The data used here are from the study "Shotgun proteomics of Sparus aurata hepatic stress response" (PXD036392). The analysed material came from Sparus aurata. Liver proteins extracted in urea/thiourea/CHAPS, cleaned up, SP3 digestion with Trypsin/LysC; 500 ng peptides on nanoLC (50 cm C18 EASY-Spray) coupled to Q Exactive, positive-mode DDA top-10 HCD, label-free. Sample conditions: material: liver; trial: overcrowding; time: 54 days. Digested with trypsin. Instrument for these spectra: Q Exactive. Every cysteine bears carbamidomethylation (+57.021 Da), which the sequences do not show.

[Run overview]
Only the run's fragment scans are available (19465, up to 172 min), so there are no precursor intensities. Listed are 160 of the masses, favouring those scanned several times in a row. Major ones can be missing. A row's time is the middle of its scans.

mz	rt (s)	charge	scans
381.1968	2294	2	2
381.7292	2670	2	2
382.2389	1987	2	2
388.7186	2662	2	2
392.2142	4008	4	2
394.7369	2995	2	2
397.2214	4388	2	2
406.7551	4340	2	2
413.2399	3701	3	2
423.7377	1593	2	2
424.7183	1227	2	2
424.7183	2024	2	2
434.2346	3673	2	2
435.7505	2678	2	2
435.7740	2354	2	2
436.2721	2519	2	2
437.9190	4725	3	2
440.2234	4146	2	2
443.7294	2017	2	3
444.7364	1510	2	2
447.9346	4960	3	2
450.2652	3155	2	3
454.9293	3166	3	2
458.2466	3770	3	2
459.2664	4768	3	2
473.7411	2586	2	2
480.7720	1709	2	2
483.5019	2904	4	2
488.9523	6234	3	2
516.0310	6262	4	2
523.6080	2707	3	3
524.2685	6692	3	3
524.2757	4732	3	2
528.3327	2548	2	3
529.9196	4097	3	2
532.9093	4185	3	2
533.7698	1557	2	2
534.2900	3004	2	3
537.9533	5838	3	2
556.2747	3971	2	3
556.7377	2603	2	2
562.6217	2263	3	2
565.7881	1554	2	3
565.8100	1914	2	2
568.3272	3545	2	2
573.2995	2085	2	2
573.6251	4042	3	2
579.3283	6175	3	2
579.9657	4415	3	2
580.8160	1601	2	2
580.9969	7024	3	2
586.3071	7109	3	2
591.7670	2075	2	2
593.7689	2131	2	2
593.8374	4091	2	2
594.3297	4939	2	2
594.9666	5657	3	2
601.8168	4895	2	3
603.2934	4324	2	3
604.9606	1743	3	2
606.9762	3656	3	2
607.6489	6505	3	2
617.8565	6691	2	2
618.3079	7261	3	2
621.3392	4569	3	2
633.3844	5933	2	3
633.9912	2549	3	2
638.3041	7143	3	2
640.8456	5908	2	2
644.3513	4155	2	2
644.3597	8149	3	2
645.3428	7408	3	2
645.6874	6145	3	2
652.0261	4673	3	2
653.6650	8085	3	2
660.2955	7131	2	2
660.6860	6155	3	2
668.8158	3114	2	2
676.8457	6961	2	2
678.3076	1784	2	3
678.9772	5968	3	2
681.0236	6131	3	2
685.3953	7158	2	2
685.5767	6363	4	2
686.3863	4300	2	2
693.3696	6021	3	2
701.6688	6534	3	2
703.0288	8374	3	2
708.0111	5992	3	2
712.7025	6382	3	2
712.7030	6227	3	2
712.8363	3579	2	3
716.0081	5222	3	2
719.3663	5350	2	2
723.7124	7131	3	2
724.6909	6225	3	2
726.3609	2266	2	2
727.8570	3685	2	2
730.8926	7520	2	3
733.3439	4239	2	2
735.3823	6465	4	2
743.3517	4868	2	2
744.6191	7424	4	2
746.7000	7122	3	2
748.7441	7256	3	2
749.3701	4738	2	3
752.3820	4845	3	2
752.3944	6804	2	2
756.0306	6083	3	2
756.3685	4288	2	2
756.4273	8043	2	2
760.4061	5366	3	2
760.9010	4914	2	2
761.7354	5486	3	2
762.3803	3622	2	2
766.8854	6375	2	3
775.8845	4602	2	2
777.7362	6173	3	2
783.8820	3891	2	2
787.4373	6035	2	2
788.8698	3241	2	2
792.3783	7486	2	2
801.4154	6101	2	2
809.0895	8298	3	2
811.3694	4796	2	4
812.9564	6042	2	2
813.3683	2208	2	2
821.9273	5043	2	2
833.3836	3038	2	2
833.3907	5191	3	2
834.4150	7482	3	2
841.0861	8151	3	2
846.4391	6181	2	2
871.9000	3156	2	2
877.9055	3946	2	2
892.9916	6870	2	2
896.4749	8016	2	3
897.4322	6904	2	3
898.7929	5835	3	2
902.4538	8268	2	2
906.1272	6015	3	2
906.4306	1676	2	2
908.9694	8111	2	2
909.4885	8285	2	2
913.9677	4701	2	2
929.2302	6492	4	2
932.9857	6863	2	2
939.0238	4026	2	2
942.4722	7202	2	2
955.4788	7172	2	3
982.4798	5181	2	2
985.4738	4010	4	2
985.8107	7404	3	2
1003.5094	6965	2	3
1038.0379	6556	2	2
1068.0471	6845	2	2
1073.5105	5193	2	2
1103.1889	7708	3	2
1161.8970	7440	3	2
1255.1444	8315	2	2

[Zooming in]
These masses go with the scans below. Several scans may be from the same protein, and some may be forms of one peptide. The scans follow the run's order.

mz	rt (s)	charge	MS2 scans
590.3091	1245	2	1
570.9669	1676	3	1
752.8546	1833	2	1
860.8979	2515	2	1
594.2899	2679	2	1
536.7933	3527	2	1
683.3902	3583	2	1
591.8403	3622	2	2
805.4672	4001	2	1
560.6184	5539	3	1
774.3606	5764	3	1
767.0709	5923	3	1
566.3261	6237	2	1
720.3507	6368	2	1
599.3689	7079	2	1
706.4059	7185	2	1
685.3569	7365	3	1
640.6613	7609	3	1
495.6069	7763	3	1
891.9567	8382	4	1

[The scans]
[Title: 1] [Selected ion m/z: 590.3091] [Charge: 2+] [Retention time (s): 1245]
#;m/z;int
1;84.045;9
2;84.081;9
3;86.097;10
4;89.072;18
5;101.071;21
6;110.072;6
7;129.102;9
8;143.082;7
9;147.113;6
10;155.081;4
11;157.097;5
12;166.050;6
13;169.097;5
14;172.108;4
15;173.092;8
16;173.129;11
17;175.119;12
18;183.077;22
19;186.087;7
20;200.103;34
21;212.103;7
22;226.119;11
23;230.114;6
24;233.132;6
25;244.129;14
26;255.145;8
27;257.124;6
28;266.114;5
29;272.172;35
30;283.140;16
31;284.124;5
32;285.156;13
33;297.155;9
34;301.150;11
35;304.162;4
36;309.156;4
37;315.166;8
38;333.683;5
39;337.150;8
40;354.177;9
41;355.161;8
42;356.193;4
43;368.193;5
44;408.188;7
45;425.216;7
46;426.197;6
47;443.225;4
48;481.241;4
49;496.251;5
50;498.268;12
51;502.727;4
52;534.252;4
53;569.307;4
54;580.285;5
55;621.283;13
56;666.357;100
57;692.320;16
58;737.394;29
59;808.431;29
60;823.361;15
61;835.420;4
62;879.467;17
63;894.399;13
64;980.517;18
Top candidate: AQTAAAPAPEPR
Posterior probability: 0.99
Matched peaks: 175.119 y1 | 272.172 y2 | 498.268 y4 | 569.307 y5 | 666.357 y6 | 333.683 y6++ | 737.394 y7 | 808.431 y8 | 879.467 y9 | 980.517 y10 | 200.103 b2 | 301.150 b3 | 443.225 b5 | 255.145 y2-NH3 | 481.241 y4-NH3 | 183.077 b2-NH3 | 283.140 b3-H2O | 284.124 b3-NH3 | 354.177 b4-H2O | 355.161 b4-NH3 | 425.216 b5-H2O | 426.197 b5-NH3 | 496.251 b6-H2O | 172.108 a2 | 143.082 int(AA) | 155.081 int(TA-H2O) | 169.097 int(AP) | 173.092 int(TA) | 212.103 int(QT-H2O) | 226.119 int(TAA-H2O) | 230.114 int(QT) | 244.129 int(TAA) | 315.166 int(TAAA) | 84.045 E-H2O immonium | 101.071 Q immonium

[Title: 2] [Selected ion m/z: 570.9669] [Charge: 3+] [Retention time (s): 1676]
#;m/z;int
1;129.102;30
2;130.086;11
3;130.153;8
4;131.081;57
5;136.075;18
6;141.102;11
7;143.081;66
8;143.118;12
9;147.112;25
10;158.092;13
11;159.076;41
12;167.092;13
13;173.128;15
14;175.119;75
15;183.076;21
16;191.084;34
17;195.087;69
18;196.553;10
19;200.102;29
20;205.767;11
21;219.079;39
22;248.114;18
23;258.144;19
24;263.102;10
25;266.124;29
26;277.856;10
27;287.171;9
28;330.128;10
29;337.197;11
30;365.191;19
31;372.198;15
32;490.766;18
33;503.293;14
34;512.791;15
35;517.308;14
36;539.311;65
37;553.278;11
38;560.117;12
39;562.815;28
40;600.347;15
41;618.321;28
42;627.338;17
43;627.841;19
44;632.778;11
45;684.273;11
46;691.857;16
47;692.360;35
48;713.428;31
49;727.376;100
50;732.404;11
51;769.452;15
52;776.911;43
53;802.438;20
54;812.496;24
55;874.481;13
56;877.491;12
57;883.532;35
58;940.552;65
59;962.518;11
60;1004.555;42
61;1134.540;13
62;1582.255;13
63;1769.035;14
Top candidate: SAVAEETHSLAVNARR
Posterior probability: 0.90
Matched peaks: 175.119 y1 | 562.815 y10++ | 627.338 y11++ | 691.857 y12++ | 727.376 y13++ | 776.911 y14++ | 159.076 b2 | 258.144 b3 | 158.092 y1-NH3 | 131.081 a2 | 330.128 int(AEE) | 627.841 y11++ 13C

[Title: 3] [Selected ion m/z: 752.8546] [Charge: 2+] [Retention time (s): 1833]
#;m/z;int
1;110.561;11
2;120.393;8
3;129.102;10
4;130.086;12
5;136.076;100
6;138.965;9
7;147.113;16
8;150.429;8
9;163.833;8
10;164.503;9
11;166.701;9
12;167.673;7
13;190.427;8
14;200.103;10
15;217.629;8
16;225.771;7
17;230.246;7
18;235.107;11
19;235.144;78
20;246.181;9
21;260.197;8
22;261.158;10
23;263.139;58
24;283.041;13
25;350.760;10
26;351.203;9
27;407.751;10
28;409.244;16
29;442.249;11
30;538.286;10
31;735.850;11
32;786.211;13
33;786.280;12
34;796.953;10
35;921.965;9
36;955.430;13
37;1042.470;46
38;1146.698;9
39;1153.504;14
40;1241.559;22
Top candidate: no reliable match

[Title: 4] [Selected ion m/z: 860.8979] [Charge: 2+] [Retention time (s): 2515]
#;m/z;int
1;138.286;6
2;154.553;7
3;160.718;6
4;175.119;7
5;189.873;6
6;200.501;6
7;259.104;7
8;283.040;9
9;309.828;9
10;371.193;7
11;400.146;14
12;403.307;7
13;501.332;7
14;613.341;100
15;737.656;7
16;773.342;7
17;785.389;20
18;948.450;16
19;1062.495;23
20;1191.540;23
Top candidate: TGSGNIENYGDPNQVR
Posterior probability: 0.90
Matched peaks: 175.119 y1 | 613.341 y5 | 785.389 y7 | 948.450 y8 | 1062.495 y9 | 1191.540 y10 | 773.342 b8 | 400.146 b5-NH3 | 259.104 int(SGN)

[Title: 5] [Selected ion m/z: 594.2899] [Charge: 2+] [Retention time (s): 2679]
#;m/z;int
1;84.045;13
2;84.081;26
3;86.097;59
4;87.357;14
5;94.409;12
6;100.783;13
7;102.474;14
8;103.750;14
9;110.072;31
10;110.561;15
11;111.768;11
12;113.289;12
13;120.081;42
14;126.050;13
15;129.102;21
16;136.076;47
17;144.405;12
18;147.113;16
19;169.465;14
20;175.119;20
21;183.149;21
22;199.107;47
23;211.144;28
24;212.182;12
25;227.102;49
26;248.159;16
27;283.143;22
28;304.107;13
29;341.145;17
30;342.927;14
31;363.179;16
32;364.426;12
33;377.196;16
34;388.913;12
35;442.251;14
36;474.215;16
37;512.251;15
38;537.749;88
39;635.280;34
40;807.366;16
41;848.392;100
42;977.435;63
Top candidate: IPEGGVEEMAR
Posterior probability: 0.99
Matched peaks: 175.119 y1 | 377.196 y3 | 635.280 y5 | 848.392 y8 | 977.435 y9 | 537.749 y10++ | 211.144 b2 | 183.149 a2 | 199.107 int(PE-CO) | 227.102 int(PE) | 341.145 int(PEGG) | 84.045 E-H2O immonium | 86.097 L/I immonium

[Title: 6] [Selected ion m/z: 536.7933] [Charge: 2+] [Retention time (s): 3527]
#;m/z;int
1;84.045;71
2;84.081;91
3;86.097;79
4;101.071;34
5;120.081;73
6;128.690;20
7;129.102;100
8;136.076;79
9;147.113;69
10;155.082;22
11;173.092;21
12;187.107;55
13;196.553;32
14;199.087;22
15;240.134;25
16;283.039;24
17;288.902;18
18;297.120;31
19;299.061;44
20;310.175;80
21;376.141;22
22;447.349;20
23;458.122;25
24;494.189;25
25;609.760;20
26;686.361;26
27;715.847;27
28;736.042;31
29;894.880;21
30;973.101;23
Top candidate: not identified

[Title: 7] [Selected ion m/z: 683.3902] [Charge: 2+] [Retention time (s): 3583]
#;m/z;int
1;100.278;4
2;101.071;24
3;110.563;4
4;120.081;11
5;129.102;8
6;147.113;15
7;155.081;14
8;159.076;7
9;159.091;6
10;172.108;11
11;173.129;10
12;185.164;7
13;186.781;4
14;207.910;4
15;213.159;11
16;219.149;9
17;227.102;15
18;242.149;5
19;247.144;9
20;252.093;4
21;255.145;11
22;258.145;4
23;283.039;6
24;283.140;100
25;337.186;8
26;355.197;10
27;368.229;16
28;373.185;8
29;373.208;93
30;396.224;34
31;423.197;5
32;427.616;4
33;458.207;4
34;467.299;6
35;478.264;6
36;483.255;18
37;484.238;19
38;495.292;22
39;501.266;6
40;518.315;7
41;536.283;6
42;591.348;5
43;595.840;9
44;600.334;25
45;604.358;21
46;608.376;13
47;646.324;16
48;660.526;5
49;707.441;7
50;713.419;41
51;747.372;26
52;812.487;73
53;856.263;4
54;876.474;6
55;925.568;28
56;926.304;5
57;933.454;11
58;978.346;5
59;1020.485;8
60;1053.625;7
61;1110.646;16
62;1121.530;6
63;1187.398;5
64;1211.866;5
Top candidate: ASPGQIVIVQPEK
Posterior probability: 0.99
Matched peaks: 147.113 y1 | 373.208 y3 | 501.266 y4 | 600.334 y5 | 713.419 y6 | 812.487 y7 | 925.568 y8 | 1053.625 y9 | 1110.646 y10 | 604.358 y11++ | 159.076 b2 | 129.102 y1-H2O | 258.145 y2-H2O | 355.197 y3-H2O | 483.255 y4-H2O | 484.238 y4-NH3 | 518.315 y9-H2O++ | 595.840 y11-NH3++ | 423.197 b5-H2O | 536.283 b6-H2O | 155.081 int(PG) | 185.164 int(IV-CO) | 213.159 int(IV) | 227.102 int(PE) | 242.149 int(QI) | 283.140 int(PGQ) | 396.224 int(PGQI) | 495.292 int(PGQIV) | 608.376 int(PGQIVI) | 101.071 Q immonium
Looks chimeric with: VFTSWTGGGAAASR/2 at m/z 684.34, with 247.144 b2 | 646.324 y8 | 747.372 y9 | 933.454 y10 | 1020.485 y11 | 1121.530 y12

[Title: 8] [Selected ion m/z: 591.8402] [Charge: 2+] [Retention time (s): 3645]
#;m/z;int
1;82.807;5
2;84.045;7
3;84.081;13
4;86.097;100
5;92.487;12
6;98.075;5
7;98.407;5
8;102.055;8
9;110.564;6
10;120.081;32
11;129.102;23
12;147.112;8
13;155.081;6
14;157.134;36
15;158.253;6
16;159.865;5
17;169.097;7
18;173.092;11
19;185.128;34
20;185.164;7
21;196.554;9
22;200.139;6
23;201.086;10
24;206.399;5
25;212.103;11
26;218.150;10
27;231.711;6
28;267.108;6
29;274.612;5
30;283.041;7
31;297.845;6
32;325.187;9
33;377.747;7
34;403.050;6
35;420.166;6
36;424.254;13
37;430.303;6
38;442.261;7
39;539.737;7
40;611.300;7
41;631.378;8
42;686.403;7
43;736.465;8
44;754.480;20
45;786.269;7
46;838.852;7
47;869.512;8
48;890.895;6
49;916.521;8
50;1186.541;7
Top candidate: LAEDPNIVIAK
Posterior probability: 0.99
Matched peaks: 147.112 y1 | 218.150 y2 | 430.303 y4 | 754.480 y7 | 377.747 y7++ | 869.512 y8 | 185.128 b2 | 129.102 y1-H2O | 200.139 y2-H2O | 157.134 a2 | 325.187 int(PNI) | 424.254 int(PNIV) | 84.045 E-H2O immonium | 84.081 K-NH3 immonium | 86.097 L/I immonium | 102.055 E immonium

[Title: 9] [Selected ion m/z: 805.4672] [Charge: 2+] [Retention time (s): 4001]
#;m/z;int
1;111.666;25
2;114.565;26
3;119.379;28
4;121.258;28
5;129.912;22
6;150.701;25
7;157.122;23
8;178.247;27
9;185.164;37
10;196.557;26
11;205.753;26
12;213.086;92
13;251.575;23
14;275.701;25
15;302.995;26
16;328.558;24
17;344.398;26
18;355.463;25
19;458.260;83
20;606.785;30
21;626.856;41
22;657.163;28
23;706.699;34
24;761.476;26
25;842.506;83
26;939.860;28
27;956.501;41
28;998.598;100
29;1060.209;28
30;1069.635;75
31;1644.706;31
Top candidate: VLEQAAGVLSKPELR
Posterior probability: 0.60
Matched peaks: 842.506 y7 | 998.598 y9 | 1069.635 y10 | 185.164 a2

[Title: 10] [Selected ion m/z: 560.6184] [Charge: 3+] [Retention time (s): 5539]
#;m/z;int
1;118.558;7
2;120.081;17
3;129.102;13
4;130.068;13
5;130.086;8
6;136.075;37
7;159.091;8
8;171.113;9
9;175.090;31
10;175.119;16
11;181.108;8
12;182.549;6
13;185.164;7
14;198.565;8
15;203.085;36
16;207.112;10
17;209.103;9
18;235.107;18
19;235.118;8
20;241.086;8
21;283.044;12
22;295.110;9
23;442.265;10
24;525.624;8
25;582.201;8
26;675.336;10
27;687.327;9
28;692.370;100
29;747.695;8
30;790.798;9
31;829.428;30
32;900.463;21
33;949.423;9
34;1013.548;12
Top candidate: MAVAYMLAHPYGVTR
Posterior probability: 0.90
Matched peaks: 175.119 y1 | 692.370 y6 | 829.428 y7 | 900.463 y8 | 1013.548 y9 | 203.085 b2 | 675.336 y6-NH3 | 175.090 a2 | 171.113 int(AV) | 181.108 int(AH-CO) | 207.112 int(AY-CO) | 209.103 int(AH) | 235.107 int(AY) | 235.118 int(HP) | 295.110 int(YM) | 136.075 Y immonium

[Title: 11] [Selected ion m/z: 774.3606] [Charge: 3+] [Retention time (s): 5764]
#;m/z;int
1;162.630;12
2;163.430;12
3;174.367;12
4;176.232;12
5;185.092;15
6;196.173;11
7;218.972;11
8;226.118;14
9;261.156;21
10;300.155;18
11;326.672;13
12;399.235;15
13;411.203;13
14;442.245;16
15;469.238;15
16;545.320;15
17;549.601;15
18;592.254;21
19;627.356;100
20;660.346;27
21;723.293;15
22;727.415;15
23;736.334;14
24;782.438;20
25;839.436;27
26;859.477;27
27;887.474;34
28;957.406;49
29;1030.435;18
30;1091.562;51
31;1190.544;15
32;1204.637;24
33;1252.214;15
Top candidate: RFIQDNIFGICPHMTDDNK
Posterior probability: 0.90
Matched peaks: 261.156 y2 | 592.254 y5 | 723.293 y6 | 957.406 y8 | 545.320 b4 | 660.346 b5 | 887.474 b7 | 1091.562 b9 | 1204.637 b10 | 859.477 a7

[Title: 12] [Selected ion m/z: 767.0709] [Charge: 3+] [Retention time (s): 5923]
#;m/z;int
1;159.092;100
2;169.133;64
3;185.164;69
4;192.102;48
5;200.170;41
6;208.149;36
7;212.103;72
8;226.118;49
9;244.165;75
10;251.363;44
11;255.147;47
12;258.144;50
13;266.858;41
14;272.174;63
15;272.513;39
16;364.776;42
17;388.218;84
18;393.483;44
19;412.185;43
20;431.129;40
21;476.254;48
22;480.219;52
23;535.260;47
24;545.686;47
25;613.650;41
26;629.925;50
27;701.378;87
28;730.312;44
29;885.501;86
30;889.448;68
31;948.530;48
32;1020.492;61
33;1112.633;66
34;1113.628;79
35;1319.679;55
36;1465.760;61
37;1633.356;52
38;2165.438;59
Top candidate: unassigned

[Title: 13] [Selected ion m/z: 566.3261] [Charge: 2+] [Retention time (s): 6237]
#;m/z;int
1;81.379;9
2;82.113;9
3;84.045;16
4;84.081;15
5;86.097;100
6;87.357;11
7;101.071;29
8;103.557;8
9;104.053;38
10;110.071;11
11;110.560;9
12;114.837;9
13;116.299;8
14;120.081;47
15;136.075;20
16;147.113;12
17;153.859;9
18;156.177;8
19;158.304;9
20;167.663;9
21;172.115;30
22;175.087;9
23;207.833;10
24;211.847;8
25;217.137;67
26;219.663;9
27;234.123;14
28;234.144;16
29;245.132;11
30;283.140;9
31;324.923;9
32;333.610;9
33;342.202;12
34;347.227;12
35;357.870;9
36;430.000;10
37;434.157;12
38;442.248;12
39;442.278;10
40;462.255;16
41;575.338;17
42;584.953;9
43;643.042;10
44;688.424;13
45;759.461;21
Top candidate: MLQALLDISK
Posterior probability: 0.99
Matched peaks: 147.113 y1 | 234.144 y2 | 347.227 y3 | 462.255 y4 | 575.338 y5 | 688.424 y6 | 759.461 y7 | 245.132 b2 | 217.137 a2 | 342.202 int(LLD) | 84.045 Q-NH3 immonium | 84.081 K-NH3 immonium | 86.097 L/I immonium | 101.071 Q immonium | 104.053 M immonium

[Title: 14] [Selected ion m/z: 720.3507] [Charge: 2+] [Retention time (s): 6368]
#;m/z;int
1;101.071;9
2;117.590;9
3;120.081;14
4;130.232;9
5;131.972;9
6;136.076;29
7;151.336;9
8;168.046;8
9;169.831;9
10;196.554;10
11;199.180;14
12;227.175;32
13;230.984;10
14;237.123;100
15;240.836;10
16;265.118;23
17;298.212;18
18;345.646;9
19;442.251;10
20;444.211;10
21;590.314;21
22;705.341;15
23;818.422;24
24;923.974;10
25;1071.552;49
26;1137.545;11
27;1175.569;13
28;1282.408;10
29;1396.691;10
Top candidate: TYEDLLDNLDTK
Posterior probability: 0.90
Matched peaks: 590.314 y5 | 705.341 y6 | 818.422 y7 | 1175.569 y10 | 265.118 b2 | 237.123 a2 | 199.180 int(LL-CO) | 227.175 int(LL) | 444.211 int(NLDT) | 136.076 Y immonium

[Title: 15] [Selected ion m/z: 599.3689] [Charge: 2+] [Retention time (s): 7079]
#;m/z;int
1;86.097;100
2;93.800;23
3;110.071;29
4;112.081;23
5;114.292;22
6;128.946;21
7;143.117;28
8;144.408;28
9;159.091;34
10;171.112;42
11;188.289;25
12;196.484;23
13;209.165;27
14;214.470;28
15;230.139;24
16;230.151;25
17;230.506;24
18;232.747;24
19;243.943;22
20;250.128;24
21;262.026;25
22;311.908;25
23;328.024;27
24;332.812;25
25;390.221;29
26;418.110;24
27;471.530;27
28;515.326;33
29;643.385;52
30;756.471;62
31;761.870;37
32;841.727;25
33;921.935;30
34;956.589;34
Top candidate: GLASLLQVQLR
Posterior probability: 0.99
Matched peaks: 515.326 y4 | 643.385 y5 | 756.471 y6 | 956.589 y8 | 171.112 b2 | 143.117 a2 | 86.097 L/I immonium

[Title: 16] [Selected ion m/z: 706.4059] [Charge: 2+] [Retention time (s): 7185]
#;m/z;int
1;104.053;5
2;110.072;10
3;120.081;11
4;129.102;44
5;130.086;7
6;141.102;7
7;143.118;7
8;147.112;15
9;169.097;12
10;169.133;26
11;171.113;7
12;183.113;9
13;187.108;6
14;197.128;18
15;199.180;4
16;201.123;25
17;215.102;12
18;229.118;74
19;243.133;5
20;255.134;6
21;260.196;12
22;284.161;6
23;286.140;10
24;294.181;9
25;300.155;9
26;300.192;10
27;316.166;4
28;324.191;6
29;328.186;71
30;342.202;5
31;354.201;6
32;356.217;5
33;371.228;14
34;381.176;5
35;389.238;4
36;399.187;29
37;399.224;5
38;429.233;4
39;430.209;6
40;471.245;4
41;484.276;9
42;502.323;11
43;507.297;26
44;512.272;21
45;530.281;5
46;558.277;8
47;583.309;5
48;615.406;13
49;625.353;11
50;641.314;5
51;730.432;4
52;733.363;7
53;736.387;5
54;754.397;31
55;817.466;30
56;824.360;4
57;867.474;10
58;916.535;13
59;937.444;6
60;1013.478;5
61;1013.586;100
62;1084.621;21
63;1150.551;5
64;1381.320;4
Top candidate: LDVAPVSDIIEIK
Posterior probability: 0.99
Matched peaks: 147.112 y1 | 260.196 y2 | 389.238 y3 | 502.323 y4 | 615.406 y5 | 730.432 y6 | 817.466 y7 | 916.535 y8 | 1013.586 y9 | 507.297 y9++ | 1084.621 y10 | 229.118 b2 | 328.186 b3 | 399.224 b4 | 129.102 y1-H2O | 130.086 y1-NH3 | 371.228 y3-H2O | 201.123 a2 | 300.192 a3 | 141.102 int(AP-CO) | 143.118 int(VA-CO) | 169.097 int(AP) | 169.133 int(PV-CO) | 171.113 int(VA) | 187.108 int(VS) | 197.128 int(PV) | 215.102 int(DV) | 243.133 int(IE) | 284.161 int(PVS) | 286.140 int(DVA) | 342.202 int(DII) | 356.217 int(IIE) | 399.187 int(PVSD) | 429.233 int(SDII) | 471.245 int(DIIE) | 512.272 int(PVSDI) | 625.353 int(PVSDII)

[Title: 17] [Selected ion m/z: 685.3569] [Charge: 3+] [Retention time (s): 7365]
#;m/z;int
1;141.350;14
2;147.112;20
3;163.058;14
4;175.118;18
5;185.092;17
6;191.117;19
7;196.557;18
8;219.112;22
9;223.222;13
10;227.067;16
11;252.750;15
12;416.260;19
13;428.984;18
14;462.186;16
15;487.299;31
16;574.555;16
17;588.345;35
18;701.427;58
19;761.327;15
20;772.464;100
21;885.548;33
Top candidate: FAESEVGAYNTIALTALQR
Posterior probability: 0.90
Matched peaks: 175.118 y1 | 416.260 y3 | 487.299 y4 | 588.345 y5 | 701.427 y6 | 772.464 y7 | 885.548 y8 | 219.112 b2 | 191.117 a2

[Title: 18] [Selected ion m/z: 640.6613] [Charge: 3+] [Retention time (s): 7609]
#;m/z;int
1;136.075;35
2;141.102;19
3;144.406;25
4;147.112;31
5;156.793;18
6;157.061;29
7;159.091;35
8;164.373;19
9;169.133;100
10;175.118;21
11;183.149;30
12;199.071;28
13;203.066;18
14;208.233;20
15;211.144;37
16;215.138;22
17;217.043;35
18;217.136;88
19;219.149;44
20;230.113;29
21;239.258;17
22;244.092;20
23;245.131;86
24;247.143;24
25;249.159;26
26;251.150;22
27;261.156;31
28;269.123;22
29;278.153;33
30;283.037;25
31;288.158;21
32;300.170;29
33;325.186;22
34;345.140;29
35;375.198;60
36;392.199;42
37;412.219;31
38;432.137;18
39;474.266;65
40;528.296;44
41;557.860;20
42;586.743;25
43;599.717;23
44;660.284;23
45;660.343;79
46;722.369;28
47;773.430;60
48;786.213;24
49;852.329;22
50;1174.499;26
Top candidate: unknown

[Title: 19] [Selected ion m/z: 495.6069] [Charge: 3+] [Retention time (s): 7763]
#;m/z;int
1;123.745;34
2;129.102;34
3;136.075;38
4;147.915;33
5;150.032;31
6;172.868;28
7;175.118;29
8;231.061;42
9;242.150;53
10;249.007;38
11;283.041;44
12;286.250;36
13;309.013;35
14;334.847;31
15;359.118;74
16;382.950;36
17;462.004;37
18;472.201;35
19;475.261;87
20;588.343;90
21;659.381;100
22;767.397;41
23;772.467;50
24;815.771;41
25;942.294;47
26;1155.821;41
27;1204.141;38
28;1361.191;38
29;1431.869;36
Top candidate: DDQLIQLAISNVR
Posterior probability: 0.99
Matched peaks: 175.118 y1 | 475.261 y4 | 588.343 y5 | 659.381 y6 | 772.467 y7 | 231.061 b2 | 359.118 b3 | 472.201 b4

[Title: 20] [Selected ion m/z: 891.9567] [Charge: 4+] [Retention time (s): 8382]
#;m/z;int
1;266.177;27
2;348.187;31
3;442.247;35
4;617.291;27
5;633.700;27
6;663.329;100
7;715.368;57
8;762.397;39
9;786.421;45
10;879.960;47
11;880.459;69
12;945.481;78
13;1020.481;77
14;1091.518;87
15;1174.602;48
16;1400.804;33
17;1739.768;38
Top candidate: TLGTKPIAHIDHFTPEMLGTAELAEEVSLDGSGK
Posterior probability: 0.60
Matched peaks: 348.187 y4 | 663.329 y7 | 762.397 y8 | 1020.481 y10 | 1091.518 y11 | 879.960 b16++ | 945.481 b17++ | 880.459 b16++ 13C

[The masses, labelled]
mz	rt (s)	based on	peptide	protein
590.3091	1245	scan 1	AQTAAAPAPEPR	SDHB
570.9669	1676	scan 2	SAVAEETHSLAVNARR	MTTP
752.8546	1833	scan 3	unlabelled	-
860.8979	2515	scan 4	TGSGNIENYGDPNQVR	Alpha-amylase (A0A671YDE8)
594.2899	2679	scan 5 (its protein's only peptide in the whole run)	IPEGGVEEMAR	ECI2 (rests on one peptide)
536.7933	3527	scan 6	unlabelled	-
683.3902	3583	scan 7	ASPGQIVIVQPEK	PDIA4
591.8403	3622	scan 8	LAEDPNIVIAK	PDIA3
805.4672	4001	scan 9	VLEQAAGVLSKPELR (uncertain)	SCCPDH, if the peptide is right
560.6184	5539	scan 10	MAVAYMLAHPYGVTR	Alpha-amylase (A0A671YDE8)
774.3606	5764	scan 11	RFIQDNIFGICPHMTDDNK	PDIA3
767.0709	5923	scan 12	unlabelled	-
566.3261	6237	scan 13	MLQALLDISK	MTTP
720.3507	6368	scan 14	TYEDLLDNLDTK	Sulfurtransferase (A0A671WCE7)
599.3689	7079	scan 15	GLASLLQVQLR	MTTP
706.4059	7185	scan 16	LDVAPVSDIIEIK	ETFA
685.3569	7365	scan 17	FAESEVGAYNTIALTALQR	MTTP
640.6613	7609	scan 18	unlabelled	-
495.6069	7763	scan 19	DDQLIQLAISNVR	MTTP
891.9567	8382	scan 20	TLGTKPIAHIDHFTPEMLGTAELAEEVSLDGSGK (uncertain)	CCT4, if the peptide is right

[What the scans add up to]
- Scans 2, 13, 15, 17 and 19: 5 peptides of Microsomal triglyceride transfer protein (MTTP, A0A671WSY9). These scans cover residues 82-94, 157-167, 235-250, 413-422 and 498-516 of its 893 residues.
- Scans 4 and 10: 2 peptides of Alpha-amylase (LOC115571918, A0A671YDE8). These scans cover residues 180-195 and 360-374 of its 534 residues.
- Scans 8 and 11: 2 peptides of Protein disulfide-isomerase (PDIA3, A0A671XUZ4). These scans cover residues 227-245 and 416-426 of its 504 residues.